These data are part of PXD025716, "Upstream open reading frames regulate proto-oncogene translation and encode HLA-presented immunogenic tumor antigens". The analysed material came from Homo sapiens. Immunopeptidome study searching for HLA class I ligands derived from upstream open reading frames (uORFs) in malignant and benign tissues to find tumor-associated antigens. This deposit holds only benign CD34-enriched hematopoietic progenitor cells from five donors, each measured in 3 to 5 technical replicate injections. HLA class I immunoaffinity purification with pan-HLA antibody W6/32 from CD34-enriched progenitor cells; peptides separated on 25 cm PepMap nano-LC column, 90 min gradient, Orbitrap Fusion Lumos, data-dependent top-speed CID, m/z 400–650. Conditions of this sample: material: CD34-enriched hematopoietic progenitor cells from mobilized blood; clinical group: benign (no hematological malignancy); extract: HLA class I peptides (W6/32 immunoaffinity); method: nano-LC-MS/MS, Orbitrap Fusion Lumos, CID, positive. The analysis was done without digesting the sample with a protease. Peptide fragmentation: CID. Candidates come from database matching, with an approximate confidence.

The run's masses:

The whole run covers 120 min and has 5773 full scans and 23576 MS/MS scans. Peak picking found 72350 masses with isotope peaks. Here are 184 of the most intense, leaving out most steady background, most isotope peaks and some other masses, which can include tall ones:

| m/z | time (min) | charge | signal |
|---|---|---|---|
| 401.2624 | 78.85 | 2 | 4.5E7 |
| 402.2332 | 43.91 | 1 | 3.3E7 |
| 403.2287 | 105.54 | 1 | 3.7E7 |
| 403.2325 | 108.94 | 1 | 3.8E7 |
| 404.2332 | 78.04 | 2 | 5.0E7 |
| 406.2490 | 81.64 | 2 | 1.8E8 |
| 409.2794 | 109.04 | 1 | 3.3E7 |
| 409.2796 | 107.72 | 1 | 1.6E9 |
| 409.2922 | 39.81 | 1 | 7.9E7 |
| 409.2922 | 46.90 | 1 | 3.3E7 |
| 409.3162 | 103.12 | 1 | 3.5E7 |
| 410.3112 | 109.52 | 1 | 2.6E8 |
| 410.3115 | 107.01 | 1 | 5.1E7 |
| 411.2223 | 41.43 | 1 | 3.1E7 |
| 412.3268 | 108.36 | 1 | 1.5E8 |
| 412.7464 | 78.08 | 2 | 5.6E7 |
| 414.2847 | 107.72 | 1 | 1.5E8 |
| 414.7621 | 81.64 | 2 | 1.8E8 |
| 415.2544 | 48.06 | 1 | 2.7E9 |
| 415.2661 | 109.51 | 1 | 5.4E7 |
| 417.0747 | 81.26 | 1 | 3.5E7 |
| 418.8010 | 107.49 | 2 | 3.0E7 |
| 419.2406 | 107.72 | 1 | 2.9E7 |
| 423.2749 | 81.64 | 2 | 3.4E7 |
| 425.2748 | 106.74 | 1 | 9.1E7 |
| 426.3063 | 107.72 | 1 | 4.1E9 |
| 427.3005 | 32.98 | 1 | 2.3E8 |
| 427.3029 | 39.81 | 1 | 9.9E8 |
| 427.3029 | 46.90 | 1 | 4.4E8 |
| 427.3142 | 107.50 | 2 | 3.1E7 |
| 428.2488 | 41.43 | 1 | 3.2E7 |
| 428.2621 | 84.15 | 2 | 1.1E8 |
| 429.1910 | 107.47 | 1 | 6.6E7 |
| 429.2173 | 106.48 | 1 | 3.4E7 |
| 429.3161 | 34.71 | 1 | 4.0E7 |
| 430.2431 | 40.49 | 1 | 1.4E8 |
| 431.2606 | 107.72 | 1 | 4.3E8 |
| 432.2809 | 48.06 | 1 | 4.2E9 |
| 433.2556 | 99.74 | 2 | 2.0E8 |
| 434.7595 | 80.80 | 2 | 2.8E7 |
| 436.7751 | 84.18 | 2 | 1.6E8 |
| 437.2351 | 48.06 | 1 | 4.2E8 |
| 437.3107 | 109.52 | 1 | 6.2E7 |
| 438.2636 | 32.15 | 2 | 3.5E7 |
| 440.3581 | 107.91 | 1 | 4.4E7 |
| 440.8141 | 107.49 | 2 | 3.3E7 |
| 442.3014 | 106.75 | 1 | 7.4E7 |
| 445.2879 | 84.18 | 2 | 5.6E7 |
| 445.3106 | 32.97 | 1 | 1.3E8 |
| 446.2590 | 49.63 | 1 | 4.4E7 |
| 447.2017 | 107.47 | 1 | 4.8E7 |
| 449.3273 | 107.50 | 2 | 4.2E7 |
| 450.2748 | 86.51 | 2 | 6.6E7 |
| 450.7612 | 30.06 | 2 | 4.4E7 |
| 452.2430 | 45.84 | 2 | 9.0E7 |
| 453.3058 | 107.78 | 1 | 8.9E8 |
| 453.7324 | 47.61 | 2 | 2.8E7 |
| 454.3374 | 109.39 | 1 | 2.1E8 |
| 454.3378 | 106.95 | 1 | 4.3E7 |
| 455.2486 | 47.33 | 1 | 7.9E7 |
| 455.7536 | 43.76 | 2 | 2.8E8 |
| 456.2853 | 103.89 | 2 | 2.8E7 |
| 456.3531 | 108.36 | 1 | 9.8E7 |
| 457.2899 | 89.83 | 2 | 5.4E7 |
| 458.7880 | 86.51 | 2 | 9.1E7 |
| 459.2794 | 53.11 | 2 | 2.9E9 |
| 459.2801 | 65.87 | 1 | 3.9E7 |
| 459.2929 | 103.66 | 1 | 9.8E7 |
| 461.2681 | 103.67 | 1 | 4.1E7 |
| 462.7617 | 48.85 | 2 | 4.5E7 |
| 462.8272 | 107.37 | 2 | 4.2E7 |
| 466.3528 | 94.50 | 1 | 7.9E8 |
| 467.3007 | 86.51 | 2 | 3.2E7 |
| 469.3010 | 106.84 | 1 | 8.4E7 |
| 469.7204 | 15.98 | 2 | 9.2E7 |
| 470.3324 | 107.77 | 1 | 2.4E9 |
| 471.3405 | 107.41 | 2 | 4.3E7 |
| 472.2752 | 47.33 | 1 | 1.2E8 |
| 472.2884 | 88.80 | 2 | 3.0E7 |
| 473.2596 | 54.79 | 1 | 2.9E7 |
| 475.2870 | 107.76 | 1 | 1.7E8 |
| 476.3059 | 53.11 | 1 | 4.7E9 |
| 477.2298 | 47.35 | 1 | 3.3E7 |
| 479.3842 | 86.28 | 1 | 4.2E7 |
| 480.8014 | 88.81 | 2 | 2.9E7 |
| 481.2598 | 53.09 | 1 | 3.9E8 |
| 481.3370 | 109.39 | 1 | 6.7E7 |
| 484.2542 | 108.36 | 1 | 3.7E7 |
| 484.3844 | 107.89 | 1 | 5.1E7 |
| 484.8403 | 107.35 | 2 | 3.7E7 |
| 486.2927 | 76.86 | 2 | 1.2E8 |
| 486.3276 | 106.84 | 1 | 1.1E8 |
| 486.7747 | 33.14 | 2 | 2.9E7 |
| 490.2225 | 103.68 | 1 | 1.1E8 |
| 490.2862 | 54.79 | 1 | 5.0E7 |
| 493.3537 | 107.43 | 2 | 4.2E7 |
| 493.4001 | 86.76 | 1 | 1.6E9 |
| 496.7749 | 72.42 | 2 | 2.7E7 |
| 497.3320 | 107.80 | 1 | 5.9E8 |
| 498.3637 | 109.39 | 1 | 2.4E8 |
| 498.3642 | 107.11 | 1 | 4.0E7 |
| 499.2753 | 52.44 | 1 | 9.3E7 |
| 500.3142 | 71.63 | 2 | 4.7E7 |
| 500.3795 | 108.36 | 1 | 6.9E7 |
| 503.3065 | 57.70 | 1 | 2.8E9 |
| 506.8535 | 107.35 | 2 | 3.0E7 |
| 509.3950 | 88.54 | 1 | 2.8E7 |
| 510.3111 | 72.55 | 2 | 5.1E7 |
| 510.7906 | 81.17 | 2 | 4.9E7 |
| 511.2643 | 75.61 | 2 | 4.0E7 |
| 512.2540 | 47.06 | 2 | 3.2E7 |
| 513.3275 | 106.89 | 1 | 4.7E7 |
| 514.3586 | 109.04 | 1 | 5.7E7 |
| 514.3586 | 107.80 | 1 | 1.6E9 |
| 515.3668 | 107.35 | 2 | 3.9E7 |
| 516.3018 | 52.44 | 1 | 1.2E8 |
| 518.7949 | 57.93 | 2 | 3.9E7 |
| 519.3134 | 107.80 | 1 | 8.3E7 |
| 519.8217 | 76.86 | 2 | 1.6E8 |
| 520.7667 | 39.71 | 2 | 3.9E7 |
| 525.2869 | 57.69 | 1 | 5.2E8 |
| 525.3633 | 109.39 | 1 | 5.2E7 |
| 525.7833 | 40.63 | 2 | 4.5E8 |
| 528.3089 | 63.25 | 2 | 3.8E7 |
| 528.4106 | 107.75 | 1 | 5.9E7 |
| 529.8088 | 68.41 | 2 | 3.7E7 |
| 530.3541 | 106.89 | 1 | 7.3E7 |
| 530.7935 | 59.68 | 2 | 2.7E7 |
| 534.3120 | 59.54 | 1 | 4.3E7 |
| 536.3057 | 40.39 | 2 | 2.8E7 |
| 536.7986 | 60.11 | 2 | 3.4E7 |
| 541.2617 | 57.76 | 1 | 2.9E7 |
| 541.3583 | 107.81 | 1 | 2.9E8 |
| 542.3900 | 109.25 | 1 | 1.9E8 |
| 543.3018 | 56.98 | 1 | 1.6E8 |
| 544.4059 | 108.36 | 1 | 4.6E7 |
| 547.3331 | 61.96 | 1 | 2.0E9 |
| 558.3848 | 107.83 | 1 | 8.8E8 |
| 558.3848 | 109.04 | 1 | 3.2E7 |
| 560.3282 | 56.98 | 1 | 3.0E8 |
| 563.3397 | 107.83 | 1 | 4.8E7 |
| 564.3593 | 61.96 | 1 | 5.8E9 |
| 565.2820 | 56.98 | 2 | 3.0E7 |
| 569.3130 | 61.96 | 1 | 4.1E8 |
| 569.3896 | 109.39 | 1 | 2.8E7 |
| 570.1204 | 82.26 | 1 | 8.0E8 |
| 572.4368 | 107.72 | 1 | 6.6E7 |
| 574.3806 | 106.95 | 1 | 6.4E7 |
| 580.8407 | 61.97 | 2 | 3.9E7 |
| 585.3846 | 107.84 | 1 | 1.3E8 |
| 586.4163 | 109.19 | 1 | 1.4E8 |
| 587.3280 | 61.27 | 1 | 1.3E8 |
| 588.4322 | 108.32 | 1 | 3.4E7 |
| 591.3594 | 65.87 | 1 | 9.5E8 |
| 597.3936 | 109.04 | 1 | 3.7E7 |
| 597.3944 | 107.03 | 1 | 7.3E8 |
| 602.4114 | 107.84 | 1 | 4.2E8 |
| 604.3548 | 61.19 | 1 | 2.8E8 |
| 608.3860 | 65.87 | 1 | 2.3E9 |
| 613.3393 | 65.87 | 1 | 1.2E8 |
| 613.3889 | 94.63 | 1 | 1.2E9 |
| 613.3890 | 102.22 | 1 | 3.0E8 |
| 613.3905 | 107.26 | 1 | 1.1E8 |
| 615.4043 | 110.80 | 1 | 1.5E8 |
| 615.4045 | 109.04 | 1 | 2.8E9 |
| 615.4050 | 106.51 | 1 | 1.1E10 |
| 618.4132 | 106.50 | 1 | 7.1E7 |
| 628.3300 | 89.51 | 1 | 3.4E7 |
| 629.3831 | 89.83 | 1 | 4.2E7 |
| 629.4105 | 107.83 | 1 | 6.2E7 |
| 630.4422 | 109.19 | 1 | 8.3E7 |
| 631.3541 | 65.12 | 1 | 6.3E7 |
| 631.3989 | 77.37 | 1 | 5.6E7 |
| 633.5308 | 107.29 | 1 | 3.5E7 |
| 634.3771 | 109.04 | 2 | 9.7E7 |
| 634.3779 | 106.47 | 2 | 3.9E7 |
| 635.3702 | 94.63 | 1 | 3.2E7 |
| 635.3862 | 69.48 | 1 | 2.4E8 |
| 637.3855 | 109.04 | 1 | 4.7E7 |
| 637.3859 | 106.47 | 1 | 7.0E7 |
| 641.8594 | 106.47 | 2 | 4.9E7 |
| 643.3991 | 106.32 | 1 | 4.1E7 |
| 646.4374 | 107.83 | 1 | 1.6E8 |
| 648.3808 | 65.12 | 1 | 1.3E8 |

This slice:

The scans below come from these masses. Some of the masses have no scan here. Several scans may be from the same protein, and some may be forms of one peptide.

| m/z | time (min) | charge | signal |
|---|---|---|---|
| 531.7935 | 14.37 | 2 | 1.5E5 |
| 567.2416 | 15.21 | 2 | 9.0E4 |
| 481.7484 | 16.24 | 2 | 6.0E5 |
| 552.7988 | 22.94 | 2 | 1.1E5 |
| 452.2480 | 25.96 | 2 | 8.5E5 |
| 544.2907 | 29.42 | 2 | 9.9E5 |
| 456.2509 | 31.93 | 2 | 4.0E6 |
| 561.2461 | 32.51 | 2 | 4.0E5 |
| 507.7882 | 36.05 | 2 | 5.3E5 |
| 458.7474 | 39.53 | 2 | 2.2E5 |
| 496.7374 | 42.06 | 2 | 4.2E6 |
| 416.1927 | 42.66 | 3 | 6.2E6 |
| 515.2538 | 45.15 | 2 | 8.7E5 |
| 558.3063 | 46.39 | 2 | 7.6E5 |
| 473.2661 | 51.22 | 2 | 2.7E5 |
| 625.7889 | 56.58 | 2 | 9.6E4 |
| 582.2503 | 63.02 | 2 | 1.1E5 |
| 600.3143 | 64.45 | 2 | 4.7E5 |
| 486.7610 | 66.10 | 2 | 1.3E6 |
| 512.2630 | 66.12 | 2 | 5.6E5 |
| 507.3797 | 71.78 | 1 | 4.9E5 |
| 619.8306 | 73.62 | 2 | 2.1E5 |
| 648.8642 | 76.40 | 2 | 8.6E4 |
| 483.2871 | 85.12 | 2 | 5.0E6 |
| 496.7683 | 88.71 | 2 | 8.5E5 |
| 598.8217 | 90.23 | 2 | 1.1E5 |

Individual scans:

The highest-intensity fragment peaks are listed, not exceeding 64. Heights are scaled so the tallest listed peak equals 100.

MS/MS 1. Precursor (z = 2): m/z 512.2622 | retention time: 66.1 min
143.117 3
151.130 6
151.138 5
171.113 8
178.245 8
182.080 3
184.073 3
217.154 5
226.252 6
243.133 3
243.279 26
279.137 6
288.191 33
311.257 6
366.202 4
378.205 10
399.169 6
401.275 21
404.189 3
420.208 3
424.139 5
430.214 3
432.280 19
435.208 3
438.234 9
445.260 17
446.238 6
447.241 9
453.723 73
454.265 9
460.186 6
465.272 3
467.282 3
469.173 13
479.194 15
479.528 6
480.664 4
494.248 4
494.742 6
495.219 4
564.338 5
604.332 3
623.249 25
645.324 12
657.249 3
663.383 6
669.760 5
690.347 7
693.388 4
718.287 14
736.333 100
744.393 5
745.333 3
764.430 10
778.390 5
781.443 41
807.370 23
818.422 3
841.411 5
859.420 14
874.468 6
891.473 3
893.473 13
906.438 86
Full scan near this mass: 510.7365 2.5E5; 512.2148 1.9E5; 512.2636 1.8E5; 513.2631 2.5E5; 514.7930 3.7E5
Best hit: AMQEYIAVV
Reliability: 99%
Protein: Acyl-CoA-binding domain-containing protein 6 (ACBD6, Q9BR61)
Peak assignments: 217.154 is y2 +VV | 288.191 is y3 +A | 401.275 is y4 +I | 564.338 is y5 +Y | 693.388 is y6 +E | 460.186 is b4 | 623.249 is b5 +Y | 736.333 is b6 +I | 807.370 is b7 +A | 906.438 is b8 +V

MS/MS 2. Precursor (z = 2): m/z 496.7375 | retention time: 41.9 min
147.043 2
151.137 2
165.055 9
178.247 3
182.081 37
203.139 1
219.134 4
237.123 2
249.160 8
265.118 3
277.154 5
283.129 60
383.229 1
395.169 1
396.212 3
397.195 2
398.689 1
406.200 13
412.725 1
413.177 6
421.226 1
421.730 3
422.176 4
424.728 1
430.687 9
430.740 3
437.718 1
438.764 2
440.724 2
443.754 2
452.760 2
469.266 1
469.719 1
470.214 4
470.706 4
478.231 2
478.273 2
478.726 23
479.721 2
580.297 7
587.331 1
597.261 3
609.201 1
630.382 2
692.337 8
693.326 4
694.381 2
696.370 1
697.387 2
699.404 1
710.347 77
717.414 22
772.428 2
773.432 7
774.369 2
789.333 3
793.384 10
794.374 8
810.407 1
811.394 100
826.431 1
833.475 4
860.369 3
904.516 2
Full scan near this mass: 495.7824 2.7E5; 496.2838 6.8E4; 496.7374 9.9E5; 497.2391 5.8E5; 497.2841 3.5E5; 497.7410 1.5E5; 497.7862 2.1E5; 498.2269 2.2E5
Best hit: SHSTPSLTY
Reliability: 85%
Also possible: another sequence or form - 15%
Protein: Mucin-3B (MUC3B, Q9H195)
Peak assignments: 182.081 is y1 +Y | 283.129 is y2 +T | 396.212 is y3 +L | 580.297 is y5 +PS | 413.177 is b4 | 597.261 is b6 +PS | 710.347 is b7 +L | 811.394 is b8 +T | 406.200 is b8(2+) | 265.118 is y2-H2O | 395.169 is b4-H2O | 692.337 is b7-H2O | 793.384 is b8-H2O | 397.195 is b8-H2O(2+)

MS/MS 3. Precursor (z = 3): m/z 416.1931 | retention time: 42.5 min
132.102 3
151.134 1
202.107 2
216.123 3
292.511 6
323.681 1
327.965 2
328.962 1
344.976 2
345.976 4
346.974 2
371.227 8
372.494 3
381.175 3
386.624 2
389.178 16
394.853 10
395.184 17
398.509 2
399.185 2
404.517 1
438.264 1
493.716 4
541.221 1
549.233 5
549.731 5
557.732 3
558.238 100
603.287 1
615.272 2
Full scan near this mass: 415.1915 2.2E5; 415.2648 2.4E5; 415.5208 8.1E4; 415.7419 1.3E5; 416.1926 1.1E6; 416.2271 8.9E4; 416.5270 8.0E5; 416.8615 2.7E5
Best hit: none found

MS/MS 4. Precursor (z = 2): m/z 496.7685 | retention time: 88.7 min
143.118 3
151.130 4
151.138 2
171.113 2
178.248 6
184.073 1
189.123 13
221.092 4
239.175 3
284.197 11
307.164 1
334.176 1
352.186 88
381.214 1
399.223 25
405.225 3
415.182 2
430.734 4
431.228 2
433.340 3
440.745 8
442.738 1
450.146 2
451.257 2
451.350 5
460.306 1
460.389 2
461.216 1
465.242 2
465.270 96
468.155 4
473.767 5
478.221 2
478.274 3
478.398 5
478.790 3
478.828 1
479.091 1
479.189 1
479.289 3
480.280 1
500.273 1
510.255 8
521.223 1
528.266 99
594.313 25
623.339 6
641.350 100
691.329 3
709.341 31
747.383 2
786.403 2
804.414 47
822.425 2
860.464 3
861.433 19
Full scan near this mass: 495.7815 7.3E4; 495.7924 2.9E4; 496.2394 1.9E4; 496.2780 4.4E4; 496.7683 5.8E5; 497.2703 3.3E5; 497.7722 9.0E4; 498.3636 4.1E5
Best hit: GLIDEIYGI
Reliability: 99%
Protein: Vacuolar protein sorting-associated protein 33A (VPS33A, Q96AX1)
Peak assignments: 189.123 is y2 +GI | 352.186 is y3 +Y | 465.270 is y4 +I | 594.313 is y5 +E | 709.341 is y6 +D | 822.425 is y7 +I | 171.113 is b2 +GL | 284.197 is b3 +I | 399.223 is b4 +D | 528.266 is b5 +E | 641.350 is b6 +I | 804.414 is b7 +Y | 861.433 is b8 +G | 334.176 is y3-H2O | 691.329 is y6-H2O | 381.214 is b4-H2O | 510.255 is b5-H2O | 623.339 is b6-H2O | 786.403 is b7-H2O | 143.118 is a2 | 500.273 is a5 | 221.092 is int. YG | 521.223 is int. DEIY

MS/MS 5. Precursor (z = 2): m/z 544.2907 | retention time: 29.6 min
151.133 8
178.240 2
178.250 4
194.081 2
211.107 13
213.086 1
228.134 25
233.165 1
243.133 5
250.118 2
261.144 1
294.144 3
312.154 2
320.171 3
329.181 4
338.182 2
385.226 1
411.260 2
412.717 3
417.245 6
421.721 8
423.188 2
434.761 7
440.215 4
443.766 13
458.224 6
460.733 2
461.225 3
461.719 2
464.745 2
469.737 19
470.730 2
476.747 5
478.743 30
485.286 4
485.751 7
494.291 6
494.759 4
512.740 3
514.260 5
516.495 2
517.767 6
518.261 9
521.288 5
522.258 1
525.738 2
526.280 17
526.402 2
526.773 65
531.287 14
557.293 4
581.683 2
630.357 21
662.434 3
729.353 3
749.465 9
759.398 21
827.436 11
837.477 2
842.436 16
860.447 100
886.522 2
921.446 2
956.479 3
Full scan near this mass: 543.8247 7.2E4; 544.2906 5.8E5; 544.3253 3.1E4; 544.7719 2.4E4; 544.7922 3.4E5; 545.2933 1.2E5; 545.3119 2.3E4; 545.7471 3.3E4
Best hit: VQTEVNREL
Reliability: 99%
Protein: Golgin-45 (BLZF1, Q9H2G9)
Peak assignments: 261.144 is y2 +EL | 417.245 is y3 +R | 531.287 is y4 +N | 630.357 is y5 +V | 759.398 is y6 +E | 860.447 is y7 +T | 494.759 is y8(2+) +Q | 228.134 is b2 +VQ | 329.181 is b3 +T | 458.224 is b4 +E | 557.293 is b5 +V | 827.436 is b7 +NR | 956.479 is b8 +E | 478.743 is b8(2+) | 243.133 is y2-H2O | 514.260 is y4-NH3 | 842.436 is y7-H2O | 421.721 is y7-H2O(2+) | 485.751 is y8-H2O(2+) | 211.107 is b2-NH3 | 312.154 is b3-NH3 | 440.215 is b4-H2O | 469.737 is b8-H2O(2+)

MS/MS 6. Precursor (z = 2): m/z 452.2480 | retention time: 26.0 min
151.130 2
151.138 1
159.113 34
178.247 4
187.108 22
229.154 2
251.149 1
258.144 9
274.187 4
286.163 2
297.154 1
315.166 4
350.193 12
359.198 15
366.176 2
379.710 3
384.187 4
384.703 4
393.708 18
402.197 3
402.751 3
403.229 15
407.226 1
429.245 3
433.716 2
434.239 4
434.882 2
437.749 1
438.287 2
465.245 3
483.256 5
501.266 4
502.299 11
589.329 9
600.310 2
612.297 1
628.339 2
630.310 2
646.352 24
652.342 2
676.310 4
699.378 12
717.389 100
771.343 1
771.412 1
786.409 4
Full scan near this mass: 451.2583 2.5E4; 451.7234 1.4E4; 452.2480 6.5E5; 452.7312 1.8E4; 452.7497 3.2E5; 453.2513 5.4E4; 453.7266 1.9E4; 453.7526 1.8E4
Best hit: SVAGSVERV
Reliability: 99%
Protein: Exosome complex component RRP4 (EXOSC2, Q13868)
Peak assignments: 274.187 is y2 +RV | 403.229 is y3 +E | 502.299 is y4 +V | 589.329 is y5 +S | 646.352 is y6 +G | 717.389 is y7 +A | 359.198 is y7(2+) | 187.108 is b2 +SV | 258.144 is b3 +A | 315.166 is b4 +G | 402.197 is b5 +S | 501.266 is b6 +V | 630.310 is b7 +E | 786.409 is b8 +R | 393.708 is b8(2+) | 286.163 is y5-H2O(2+) | 628.339 is y6-H2O | 699.378 is y7-H2O | 350.193 is y7-H2O(2+) | 297.154 is b4-H2O | 384.187 is b5-H2O | 483.256 is b6-H2O | 612.297 is b7-H2O | 384.703 is b8-H2O(2+) | 159.113 is a2

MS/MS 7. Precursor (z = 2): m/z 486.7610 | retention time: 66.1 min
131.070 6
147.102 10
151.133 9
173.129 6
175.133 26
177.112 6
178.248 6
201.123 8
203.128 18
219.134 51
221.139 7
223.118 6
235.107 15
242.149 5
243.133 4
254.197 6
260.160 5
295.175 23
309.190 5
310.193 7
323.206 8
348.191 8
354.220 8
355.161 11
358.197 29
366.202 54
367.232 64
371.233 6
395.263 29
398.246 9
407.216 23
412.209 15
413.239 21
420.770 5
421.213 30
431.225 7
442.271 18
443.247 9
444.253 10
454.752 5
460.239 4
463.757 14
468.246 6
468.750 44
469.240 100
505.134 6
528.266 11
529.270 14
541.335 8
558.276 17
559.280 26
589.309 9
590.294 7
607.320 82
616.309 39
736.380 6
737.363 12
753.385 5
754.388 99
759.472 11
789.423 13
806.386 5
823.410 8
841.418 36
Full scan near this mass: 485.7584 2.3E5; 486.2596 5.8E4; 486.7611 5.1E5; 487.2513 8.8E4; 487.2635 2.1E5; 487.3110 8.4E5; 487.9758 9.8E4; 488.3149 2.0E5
Best hit: QHDLIFSL
Reliability: 90%
Protein: Hypoxia-inducible factor 1-alpha (HIF1A, Q16665)
Peak assignments: 219.134 is y2 +SL | 366.202 is y3 +F | 607.320 is b5 | 754.388 is b6 +F | 841.418 is b7 +S | 421.213 is b7(2+) | 201.123 is y2-H2O | 348.191 is y3-H2O | 589.309 is b5-H2O | 590.294 is b5-NH3 | 736.380 is b6-H2O | 737.363 is b6-NH3 | 823.410 is b7-H2O | 412.209 is b7-H2O(2+)
Probable second peptide in the scan: SILEDPPSI, charge 2, m/z 485.76; its peaks: 413.239 is y4 | 443.247 is b4 | 528.266 is y5 | 558.276 is b5

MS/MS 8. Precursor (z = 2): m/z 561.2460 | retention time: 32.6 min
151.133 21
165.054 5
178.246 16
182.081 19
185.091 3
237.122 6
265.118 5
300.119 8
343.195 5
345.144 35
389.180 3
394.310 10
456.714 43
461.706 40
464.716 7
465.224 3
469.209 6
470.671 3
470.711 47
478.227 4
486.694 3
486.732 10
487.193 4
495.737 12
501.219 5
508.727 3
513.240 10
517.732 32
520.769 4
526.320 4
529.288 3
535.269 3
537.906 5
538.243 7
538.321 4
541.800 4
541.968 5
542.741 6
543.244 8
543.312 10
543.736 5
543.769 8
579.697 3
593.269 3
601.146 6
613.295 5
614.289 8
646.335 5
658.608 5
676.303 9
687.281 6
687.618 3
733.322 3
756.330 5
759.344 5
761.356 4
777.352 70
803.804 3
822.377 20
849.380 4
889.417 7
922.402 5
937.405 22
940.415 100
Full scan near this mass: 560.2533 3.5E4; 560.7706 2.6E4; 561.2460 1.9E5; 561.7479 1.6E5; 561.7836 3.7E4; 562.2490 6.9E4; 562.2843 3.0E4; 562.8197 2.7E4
Best hit: SPDGRTYYY
Reliability: 99%
Protein: Pre-mRNA-processing factor 40 homolog A (PRPF40A, O75400)
Peak assignments: 182.081 is y1 +Y | 345.144 is y2 +Y | 822.377 is y6 | 937.405 is y7 +D | 469.209 is y7(2+) | 517.732 is y8(2+) +P | 185.091 is b2 +SP | 300.119 is b3 +D | 513.240 is b5 +GR | 614.289 is b6 +T | 777.352 is b7 +Y | 389.180 is b7(2+) | 940.415 is b8 +Y | 470.711 is b8(2+) | 508.727 is y8-H2O(2+) | 759.344 is b7-H2O | 922.402 is b8-H2O | 461.706 is b8-H2O(2+) | 237.122 is int. TY-CO | 265.118 is int. TY

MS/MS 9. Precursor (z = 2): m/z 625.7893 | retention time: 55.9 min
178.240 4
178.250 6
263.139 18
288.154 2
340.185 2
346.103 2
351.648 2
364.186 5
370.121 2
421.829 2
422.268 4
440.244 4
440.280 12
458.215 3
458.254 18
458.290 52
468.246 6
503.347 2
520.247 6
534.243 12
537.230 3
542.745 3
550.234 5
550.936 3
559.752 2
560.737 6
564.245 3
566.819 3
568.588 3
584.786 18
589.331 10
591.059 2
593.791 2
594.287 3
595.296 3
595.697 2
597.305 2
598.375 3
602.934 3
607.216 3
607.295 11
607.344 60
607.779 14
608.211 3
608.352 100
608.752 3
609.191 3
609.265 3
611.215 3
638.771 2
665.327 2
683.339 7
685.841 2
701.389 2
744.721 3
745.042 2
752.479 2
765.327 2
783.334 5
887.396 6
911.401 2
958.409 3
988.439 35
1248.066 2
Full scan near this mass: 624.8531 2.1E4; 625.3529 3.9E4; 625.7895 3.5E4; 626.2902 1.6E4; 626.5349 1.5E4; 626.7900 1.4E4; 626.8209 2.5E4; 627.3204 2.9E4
Best hit: LPEGASQGM(ox)TPF
Reliability: 90%
Protein: Microtubule-actin cross-linking factor 1, isoforms 1/2/3/4/5 (MACF1, Q9UPN3)
Peak assignments: 263.139 is y2 +PF | 364.186 is y3 +T | 783.334 is y7 | 911.401 is y9 +GA | 340.185 is b3 +LPE | 468.246 is b5 +GA | 683.339 is b7 +SQ | 887.396 is b9 +GM(ox) | 988.439 is b10 +T | 550.234 is y5-H2O | 765.327 is y7-H2O | 665.327 is b7-H2O | 593.791 is precursor-CH4SO(2+) | 594.287 is precursor-CH4SO(2+) 13C

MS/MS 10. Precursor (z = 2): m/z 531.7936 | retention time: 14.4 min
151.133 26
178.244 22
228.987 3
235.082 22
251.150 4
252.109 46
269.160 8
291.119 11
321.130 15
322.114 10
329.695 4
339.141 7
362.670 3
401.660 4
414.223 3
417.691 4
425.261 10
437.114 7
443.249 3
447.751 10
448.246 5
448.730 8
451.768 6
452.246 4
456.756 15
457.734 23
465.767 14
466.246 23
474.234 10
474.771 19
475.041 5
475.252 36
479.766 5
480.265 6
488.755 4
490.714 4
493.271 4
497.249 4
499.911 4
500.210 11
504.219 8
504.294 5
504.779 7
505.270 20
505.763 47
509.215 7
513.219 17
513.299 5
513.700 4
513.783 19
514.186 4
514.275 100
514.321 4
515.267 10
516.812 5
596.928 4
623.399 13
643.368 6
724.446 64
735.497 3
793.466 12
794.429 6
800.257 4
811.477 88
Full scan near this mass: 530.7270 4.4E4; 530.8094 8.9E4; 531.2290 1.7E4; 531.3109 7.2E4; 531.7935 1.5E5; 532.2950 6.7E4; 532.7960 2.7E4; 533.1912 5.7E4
Best hit: NHSTVVRHL
Reliability: 99%
Protein: Histone-lysine N-methyltransferase SETMAR (SETMAR, Q53H47)
Peak assignments: 269.160 is y2 +HL | 425.261 is y3 +R | 623.399 is y5 +VV | 724.446 is y6 +T | 811.477 is y7 +S | 474.771 is y8(2+) +H | 252.109 is b2 +NH | 339.141 is b3 +S | 794.429 is b7 | 466.246 is b8(2+) +H | 251.150 is y2-H2O | 793.466 is y7-H2O | 465.767 is y8-H2O(2+) | 235.082 is b2-NH3 | 321.130 is b3-H2O | 322.114 is b3-NH3 | 457.734 is b8-NH3(2+)

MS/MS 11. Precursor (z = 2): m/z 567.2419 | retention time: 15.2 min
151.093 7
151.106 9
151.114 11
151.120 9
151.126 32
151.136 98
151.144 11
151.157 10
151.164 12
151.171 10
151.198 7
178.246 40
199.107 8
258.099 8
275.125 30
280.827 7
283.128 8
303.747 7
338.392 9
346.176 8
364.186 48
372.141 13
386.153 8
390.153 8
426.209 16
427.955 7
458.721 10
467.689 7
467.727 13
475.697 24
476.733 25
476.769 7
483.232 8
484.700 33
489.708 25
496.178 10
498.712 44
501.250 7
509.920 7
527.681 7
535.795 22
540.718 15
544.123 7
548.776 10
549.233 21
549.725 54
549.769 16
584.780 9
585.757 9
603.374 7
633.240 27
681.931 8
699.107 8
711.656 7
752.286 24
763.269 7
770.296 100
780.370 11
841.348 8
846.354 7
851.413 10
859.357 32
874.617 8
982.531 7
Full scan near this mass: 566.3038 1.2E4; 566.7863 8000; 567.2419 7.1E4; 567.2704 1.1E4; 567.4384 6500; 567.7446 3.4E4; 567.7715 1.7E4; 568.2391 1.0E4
Best hit: HHDQDHPTF
Reliability: 99%
Protein: Alpha-1-antitrypsin (SERPINA1, P01009)
Peak assignments: 364.186 is y3 +PTF | 501.250 is y4 +H | 859.357 is y7 +DQD | 498.712 is y8(2+) +H | 275.125 is b2 +HH | 390.153 is b3 +D | 633.240 is b5 +QD | 770.296 is b6 +H | 484.700 is b8(2+) +PT | 346.176 is y3-H2O | 483.232 is y4-H2O | 841.348 is y7-H2O | 489.708 is y8-H2O(2+) | 372.141 is b3-H2O | 752.286 is b6-H2O | 475.697 is b8-H2O(2+) | 496.178 is int. HDQD

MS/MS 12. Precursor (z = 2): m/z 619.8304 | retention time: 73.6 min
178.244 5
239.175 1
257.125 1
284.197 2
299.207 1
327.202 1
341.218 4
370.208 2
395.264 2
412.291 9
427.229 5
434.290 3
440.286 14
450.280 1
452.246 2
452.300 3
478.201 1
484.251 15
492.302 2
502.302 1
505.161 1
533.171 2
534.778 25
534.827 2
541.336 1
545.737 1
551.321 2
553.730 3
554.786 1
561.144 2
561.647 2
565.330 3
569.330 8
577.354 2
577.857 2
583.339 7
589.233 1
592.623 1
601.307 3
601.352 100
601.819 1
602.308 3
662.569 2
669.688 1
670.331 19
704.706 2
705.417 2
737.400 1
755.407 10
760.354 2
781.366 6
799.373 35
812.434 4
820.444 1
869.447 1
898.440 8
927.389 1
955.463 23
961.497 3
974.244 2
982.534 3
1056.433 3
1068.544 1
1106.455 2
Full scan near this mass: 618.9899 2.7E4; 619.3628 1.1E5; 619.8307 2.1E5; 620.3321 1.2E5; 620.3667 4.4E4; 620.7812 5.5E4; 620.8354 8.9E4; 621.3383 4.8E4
Best hit: GLLGVEWGGLTH
Reliability: 99%
Protein: Apolipoprotein B receptor (APOBR, Q0VD83)
Peak assignments: 257.125 is y2 +TH | 370.208 is y3 +L | 427.229 is y4 +G | 484.251 is y5 +G | 670.331 is y6 +W | 799.373 is y7 +E | 898.440 is y8 +V | 955.463 is y9 +G | 1068.544 is y10 +L | 534.778 is y10(2+) | 284.197 is b3 +GLL | 341.218 is b4 +G | 440.286 is b5 +V | 569.330 is b6 +E | 755.407 is b7 +W | 812.434 is b8 +G | 869.447 is b9 +G | 982.534 is b10 +L | 781.366 is y7-H2O | 551.321 is b6-H2O | 737.400 is b7-H2O | 412.291 is a5 | 541.336 is a6

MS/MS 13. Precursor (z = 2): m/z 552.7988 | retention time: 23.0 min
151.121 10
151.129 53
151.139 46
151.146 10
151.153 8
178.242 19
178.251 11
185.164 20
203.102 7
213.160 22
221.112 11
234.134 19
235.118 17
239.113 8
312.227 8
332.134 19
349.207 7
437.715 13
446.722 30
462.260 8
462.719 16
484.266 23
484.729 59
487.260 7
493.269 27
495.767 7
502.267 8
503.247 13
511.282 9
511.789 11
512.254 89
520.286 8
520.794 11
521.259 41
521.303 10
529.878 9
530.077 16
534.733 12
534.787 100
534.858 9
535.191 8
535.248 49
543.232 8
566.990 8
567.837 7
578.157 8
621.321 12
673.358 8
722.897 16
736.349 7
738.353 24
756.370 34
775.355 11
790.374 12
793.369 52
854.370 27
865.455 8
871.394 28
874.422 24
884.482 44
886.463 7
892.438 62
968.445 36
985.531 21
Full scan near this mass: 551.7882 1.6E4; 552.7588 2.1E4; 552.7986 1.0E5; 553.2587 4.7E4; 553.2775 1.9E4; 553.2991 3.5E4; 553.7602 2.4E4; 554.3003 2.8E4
Best hit: VLVGDGGTGKTT
Reliability: 99%
Protein: GTP-binding nuclear protein Ran (RAN, P62826)
Peak assignments: 221.112 is y2 +TT | 349.207 is y3 +K | 621.321 is y7 | 736.349 is y8 +D | 793.369 is y9 +G | 892.438 is y10 +V | 446.722 is y10(2+) | 213.160 is b2 +VL | 312.227 is b3 +V | 884.482 is b10 | 985.531 is b11 +T | 493.269 is b11(2+) | 203.102 is y2-H2O | 775.355 is y9-H2O | 874.422 is y10-H2O | 437.715 is y10-H2O(2+) | 484.266 is b11-H2O(2+) | 185.164 is a2

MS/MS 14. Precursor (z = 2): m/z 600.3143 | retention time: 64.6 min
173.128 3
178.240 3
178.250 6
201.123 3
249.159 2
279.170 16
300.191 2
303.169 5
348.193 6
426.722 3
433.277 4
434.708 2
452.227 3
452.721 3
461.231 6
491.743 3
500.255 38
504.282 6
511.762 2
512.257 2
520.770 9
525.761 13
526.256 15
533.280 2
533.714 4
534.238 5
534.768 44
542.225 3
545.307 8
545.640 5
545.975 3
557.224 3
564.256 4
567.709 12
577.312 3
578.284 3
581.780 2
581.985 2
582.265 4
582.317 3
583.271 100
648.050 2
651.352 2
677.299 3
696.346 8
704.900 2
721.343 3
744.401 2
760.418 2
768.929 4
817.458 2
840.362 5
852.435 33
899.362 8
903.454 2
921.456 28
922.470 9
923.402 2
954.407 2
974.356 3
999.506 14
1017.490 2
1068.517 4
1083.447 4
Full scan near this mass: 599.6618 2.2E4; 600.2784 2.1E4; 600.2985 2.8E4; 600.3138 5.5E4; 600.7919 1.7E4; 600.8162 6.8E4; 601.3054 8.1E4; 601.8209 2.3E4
Best hit: SLFPHNPQFI
Reliability: 99%
Protein: Ribosome production factor 1 (RPF1, Q9H9Y2)
Peak assignments: 279.170 is y2 +FI | 504.282 is y4 +PQ | 852.435 is y7 +PHN | 426.722 is y7(2+) | 999.506 is y8 +F | 500.255 is y8(2+) | 201.123 is b2 +SL | 348.193 is b3 +F | 696.346 is b6 +PHN | 921.456 is b8 +PQ | 461.231 is b8(2+) | 1068.517 is b9 +F | 534.768 is b9(2+) | 491.743 is y8-NH3(2+) | 903.454 is b8-H2O | 452.227 is b8-H2O(2+) | 452.721 is b8-NH3(2+) | 525.761 is b9-H2O(2+) | 526.256 is b9-NH3(2+) | 173.128 is a2 | 721.343 is int. PHNPQF

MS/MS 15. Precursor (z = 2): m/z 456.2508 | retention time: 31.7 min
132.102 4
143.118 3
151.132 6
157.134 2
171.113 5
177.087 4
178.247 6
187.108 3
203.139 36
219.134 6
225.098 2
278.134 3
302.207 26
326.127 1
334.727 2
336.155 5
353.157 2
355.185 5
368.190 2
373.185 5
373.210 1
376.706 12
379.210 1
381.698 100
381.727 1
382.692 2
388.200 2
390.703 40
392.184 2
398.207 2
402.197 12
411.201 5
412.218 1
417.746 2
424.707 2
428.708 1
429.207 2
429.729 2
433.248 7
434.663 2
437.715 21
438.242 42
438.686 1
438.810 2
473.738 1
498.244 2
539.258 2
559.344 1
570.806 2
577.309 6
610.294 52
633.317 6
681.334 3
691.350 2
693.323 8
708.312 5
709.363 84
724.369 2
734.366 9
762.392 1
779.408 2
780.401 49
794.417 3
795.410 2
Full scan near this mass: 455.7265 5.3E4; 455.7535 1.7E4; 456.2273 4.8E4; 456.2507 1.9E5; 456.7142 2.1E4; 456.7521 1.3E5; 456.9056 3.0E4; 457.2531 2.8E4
Best hit: SHQTGVVAL
Reliability: 99%
Protein: Transmembrane protein 201 (TMEM201, Q5SNT2)
Peak assignments: 132.102 is y1 +L | 203.139 is y2 +A | 302.207 is y3 +V | 559.344 is y6 +TGV | 225.098 is b2 +SH | 353.157 is b3 +Q | 610.294 is b6 +TGV | 709.363 is b7 +V | 355.185 is b7(2+) | 780.401 is b8 +A | 390.703 is b8(2+) | 691.350 is b7-H2O | 762.392 is b8-H2O | 381.698 is b8-H2O(2+) | 143.118 is int. VA-CO | 171.113 is int. VA
Probable second peptide in the scan: GHMPPLTSA, charge 2, m/z 455.73; its peaks: 177.087 is y2 | 278.134 is y3 | 326.127 is b3 | 633.317 is b6 | 734.366 is b7

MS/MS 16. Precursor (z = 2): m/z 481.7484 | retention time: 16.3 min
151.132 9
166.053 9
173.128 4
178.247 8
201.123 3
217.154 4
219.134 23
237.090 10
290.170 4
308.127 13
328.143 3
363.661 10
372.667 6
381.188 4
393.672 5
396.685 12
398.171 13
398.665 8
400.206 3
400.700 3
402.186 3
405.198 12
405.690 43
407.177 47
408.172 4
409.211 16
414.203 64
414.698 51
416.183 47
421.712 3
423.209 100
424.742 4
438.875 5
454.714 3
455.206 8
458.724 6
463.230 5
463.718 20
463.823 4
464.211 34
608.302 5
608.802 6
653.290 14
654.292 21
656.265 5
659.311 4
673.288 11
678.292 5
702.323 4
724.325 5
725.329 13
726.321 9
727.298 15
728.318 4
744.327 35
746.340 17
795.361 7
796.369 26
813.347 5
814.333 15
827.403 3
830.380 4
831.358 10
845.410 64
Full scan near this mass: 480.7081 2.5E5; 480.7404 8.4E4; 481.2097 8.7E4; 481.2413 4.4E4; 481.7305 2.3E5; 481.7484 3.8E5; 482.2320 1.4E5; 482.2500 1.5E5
Best hit: TRATNDSVV
Reliability: 90%
Protein: Proteasome subunit beta type-10 (PSMB10, P40306)
Peak assignments: 217.154 is y2 +VV | 659.311 is b6 | 746.340 is b7 +S | 845.410 is b8 +V | 423.209 is b8(2+) | 827.403 is b8-H2O | 414.203 is b8-H2O(2+) | 414.698 is b8-NH3(2+)
Probable second peptide in the scan: THEDAVAAM(ox), charge 2, m/z 480.71; its peaks: 166.053 is y1 | 237.090 is y2 | 308.127 is y3 | 653.290 is b6 | 724.325 is b7 | 795.361 is b8

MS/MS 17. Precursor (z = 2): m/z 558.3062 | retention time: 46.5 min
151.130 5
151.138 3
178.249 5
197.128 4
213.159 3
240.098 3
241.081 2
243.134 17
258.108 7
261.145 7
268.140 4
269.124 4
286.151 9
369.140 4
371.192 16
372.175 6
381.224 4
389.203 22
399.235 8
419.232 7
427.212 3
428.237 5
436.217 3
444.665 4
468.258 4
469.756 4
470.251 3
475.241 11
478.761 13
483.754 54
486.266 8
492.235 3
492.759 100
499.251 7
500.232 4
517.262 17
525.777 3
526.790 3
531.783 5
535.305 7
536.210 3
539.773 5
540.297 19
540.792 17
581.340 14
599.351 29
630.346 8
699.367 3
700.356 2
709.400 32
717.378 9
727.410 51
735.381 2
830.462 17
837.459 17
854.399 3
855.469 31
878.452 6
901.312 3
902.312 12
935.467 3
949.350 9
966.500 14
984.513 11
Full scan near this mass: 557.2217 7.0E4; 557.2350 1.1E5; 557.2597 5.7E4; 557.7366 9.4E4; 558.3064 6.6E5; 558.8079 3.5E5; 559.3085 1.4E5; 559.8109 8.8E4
Best hit: ERISLQQEL
Reliability: 99%
Protein: Golgin subfamily A member 4 (GOLGA4, Q13439)
Peak assignments: 261.145 is y2 +EL | 389.203 is y3 +Q | 517.262 is y4 +Q | 630.346 is y5 +L | 717.378 is y6 +S | 830.462 is y7 +I | 286.151 is b2 +ER | 399.235 is b3 +I | 486.266 is b4 +S | 599.351 is b5 +L | 727.410 is b6 +Q | 855.469 is b7 +Q | 428.237 is b7(2+) | 984.513 is b8 +E | 492.759 is b8(2+) | 243.134 is y2-H2O | 371.192 is y3-H2O | 372.175 is y3-NH3 | 499.251 is y4-H2O | 500.232 is y4-NH3 | 699.367 is y6-H2O | 700.356 is y6-NH3 | 268.140 is b2-H2O | 269.124 is b2-NH3 | 381.224 is b3-H2O | 468.258 is b4-H2O | 581.340 is b5-H2O | 709.400 is b6-H2O | 837.459 is b7-H2O | 419.232 is b7-H2O(2+) | 966.500 is b8-H2O | 483.754 is b8-H2O(2+) | 240.098 is int. QE-H2O | 258.108 is int. QE

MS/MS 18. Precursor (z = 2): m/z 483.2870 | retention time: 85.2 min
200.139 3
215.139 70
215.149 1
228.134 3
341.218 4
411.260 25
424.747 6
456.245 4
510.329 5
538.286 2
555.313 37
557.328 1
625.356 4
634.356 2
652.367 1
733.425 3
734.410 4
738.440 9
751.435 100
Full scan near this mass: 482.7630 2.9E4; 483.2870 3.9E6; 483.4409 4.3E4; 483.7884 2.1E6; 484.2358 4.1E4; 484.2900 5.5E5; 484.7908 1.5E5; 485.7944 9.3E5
Best hit: NLLDVPVPV
Reliability: 99%
Protein: Dynamin-1-like protein (DNM1L, O00429)
Peak assignments: 215.139 is y2 +PV | 411.260 is y4 +PV | 510.329 is y5 +V | 625.356 is y6 +D | 738.440 is y7 +L | 228.134 is b2 +NL | 341.218 is b3 +L | 456.245 is b4 +D | 555.313 is b5 +V | 652.367 is b6 +P | 751.435 is b7 +V | 538.286 is b5-NH3 | 634.356 is b6-H2O | 733.425 is b7-H2O | 734.410 is b7-NH3 | 200.139 is a2

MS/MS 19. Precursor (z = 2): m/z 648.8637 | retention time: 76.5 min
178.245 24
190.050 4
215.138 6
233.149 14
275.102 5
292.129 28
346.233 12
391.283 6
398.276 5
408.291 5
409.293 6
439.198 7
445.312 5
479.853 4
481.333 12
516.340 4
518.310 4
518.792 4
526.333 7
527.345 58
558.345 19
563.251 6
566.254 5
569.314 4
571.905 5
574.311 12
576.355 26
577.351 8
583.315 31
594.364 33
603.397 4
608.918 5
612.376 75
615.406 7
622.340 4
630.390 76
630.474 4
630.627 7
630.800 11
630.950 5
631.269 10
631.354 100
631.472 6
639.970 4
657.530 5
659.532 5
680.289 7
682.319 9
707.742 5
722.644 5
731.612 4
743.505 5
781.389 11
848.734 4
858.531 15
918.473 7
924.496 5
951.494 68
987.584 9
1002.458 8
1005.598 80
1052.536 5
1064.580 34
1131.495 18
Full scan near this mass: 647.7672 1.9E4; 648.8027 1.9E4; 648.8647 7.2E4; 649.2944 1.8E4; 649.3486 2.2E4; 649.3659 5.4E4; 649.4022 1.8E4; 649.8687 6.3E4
Best hit: YQFDKVGILTL
Reliability: 99%
Protein: THO complex subunit 5 (THOC5, Q13769)
Peak assignments: 233.149 is y2 +TL | 346.233 is y3 +L | 516.340 is y5 +GI | 615.406 is y6 +V | 743.505 is y7 +K | 858.531 is y8 +D | 1005.598 is y9 +F | 292.129 is b2 +YQ | 439.198 is b3 +F | 682.319 is b5 +DK | 781.389 is b6 +V | 951.494 is b8 +GI | 1064.580 is b9 +L | 583.315 is b10(2+) +T | 215.138 is y2-H2O | 987.584 is y9-H2O | 275.102 is b2-NH3 | 574.311 is b10-H2O(2+) | 398.276 is int. KVGI

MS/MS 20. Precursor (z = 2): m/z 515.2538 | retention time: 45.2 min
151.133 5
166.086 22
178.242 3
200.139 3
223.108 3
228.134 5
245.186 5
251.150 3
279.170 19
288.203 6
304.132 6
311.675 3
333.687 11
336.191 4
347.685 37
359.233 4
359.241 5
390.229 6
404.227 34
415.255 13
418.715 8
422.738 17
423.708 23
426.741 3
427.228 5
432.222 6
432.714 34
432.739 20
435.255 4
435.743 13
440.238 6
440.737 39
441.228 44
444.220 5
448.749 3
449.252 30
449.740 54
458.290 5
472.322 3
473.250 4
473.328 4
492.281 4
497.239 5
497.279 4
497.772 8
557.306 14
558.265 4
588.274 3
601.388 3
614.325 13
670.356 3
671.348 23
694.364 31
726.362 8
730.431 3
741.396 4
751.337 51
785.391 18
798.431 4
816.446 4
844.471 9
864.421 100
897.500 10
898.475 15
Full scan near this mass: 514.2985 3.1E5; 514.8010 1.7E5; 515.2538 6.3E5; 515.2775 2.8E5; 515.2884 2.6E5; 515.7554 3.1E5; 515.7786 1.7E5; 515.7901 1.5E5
Best hit: TRADSGYLF
Reliability: 99%
Protein: Transmembrane protein 201 (TMEM201, Q5SNT2)
Peak assignments: 166.086 is y1 +F | 279.170 is y2 +L | 444.220 is b4 | 588.274 is b6 +SG | 751.337 is b7 +Y | 864.421 is b8 +L | 432.714 is b8(2+) | 423.708 is b8-H2O(2+)

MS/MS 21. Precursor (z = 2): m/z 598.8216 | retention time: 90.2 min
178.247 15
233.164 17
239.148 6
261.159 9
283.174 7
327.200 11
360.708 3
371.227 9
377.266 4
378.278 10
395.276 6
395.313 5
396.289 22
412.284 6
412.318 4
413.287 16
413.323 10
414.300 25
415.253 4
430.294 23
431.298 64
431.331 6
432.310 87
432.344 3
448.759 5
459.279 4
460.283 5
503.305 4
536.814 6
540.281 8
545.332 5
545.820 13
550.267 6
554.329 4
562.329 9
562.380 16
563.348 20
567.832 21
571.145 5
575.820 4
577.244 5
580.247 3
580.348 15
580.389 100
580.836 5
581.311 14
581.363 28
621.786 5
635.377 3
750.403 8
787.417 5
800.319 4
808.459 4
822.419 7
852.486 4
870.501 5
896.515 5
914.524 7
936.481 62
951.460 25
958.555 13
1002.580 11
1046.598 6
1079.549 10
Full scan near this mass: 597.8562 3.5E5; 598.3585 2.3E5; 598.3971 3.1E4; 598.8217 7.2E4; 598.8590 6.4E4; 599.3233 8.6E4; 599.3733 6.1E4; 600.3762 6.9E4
Best hit: FIWDFIEKV
Reliability: 99%
Protein: DENN domain-containing protein 5B (DENND5B, Q6ZUT9)
Peak assignments: 635.377 is y5 | 750.403 is y6 +D | 936.481 is y7 +W | 261.159 is b2 +FI | 822.419 is b6 | 951.460 is b7 +E | 1079.549 is b8 +K | 540.281 is b8(2+) | 233.164 is a2

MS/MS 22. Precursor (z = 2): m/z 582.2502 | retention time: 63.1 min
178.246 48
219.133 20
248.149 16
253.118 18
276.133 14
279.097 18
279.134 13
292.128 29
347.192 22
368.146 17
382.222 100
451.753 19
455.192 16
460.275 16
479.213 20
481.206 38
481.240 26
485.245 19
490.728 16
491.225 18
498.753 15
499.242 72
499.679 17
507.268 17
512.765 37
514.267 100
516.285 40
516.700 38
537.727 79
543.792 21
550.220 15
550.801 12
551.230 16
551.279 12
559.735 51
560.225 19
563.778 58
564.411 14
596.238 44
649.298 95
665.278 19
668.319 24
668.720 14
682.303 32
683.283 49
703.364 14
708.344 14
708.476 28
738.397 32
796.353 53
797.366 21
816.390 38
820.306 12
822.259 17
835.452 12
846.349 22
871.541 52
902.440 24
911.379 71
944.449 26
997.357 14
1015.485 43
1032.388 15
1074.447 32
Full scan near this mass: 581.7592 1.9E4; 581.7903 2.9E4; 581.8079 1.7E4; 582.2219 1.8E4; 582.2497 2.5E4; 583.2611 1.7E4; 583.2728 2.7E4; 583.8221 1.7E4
Best hit: GM(ox)IYDSLDYA
Reliability: 99%
Protein: Small ribosomal subunit protein eS24 (RPS24, P62847)
Peak assignments: 253.118 is y2 +YA | 368.146 is y3 +D | 846.349 is y7 | 481.206 is b4 | 596.238 is b5 +D | 796.353 is b7 +SL | 911.379 is b8 +D | 1074.447 is b9 +Y | 665.278 is y6-H2O

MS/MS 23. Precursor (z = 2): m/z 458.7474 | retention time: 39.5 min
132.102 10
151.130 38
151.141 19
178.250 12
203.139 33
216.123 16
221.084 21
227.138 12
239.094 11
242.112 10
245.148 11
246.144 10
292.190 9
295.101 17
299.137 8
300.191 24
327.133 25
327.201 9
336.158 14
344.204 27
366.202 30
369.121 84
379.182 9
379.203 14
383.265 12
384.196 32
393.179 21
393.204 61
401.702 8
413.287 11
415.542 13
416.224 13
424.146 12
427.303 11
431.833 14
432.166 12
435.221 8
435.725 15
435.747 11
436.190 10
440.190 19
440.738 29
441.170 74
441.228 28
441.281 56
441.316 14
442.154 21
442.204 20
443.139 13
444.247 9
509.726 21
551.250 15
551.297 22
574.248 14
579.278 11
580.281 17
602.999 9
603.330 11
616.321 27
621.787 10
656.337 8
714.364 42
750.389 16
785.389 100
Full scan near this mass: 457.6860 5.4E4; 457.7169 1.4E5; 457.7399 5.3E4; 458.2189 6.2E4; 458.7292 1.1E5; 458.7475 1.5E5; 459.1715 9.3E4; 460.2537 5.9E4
Best hit: GHVGTVYAL
Reliability: 85%
Also possible: another sequence or form - 15%
Protein: E3 ubiquitin-protein ligase TRAF7 (TRAF7, Q6Q0C0)
Peak assignments: 132.102 is y1 +L | 203.139 is y2 +A | 366.202 is y3 +Y | 551.297 is b6 | 714.364 is b7 +Y | 785.389 is b8 +A | 393.204 is b8(2+) | 384.196 is b8-H2O(2+) | 435.221 is int. TVYA

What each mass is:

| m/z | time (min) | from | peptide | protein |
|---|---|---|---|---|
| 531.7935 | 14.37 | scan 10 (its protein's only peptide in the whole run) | NHSTVVRHL | SETMAR (rests on one peptide) |
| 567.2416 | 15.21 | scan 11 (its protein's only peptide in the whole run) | HHDQDHPTF | SERPINA1 (rests on one peptide) |
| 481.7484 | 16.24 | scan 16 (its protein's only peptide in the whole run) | TRATNDSVV | PSMB10 (rests on one peptide) |
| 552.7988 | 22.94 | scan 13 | VLVGDGGTGKTT | RAN |
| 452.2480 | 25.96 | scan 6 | SVAGSVERV | EXOSC2 |
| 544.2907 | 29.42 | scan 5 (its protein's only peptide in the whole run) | VQTEVNREL | BLZF1 (rests on one peptide) |
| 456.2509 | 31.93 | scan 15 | SHQTGVVAL | TMEM201 |
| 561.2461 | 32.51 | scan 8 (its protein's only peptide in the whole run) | SPDGRTYYY | PRPF40A (rests on one peptide) |
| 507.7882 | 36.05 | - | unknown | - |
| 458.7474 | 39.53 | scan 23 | GHVGTVYAL | TRAF7 |
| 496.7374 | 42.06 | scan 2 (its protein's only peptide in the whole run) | SHSTPSLTY | MUC3B (rests on one peptide) |
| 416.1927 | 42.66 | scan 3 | unknown | - |
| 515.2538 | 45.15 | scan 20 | TRADSGYLF | TMEM201 |
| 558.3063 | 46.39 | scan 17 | ERISLQQEL | GOLGA4 |
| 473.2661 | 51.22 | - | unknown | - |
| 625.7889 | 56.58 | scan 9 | LPEGASQGM(ox)TPF | MACF1 |
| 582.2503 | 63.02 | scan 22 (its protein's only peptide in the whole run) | GM(ox)IYDSLDYA | RPS24 (rests on one peptide) |
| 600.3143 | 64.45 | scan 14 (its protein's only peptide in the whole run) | SLFPHNPQFI | RPF1 (rests on one peptide) |
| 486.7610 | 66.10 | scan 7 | QHDLIFSL | HIF1A |
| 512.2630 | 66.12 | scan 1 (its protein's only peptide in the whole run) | AMQEYIAVV | ACBD6 (rests on one peptide) |
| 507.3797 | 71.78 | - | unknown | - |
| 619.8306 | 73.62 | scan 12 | GLLGVEWGGLTH | APOBR |
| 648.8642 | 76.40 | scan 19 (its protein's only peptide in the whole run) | YQFDKVGILTL | THOC5 (rests on one peptide) |
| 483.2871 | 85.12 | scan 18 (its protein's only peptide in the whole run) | NLLDVPVPV | DNM1L (rests on one peptide) |
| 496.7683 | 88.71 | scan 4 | GLIDEIYGI | VPS33A |
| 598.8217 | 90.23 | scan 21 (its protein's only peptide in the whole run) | FIWDFIEKV | DENND5B (rests on one peptide) |

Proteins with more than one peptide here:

- Scans 15 and 20: 2 peptides of Transmembrane protein 201 (TMEM201, Q5SNT2). These scans cover residues 295-303 and 462-470 of its 666 residues.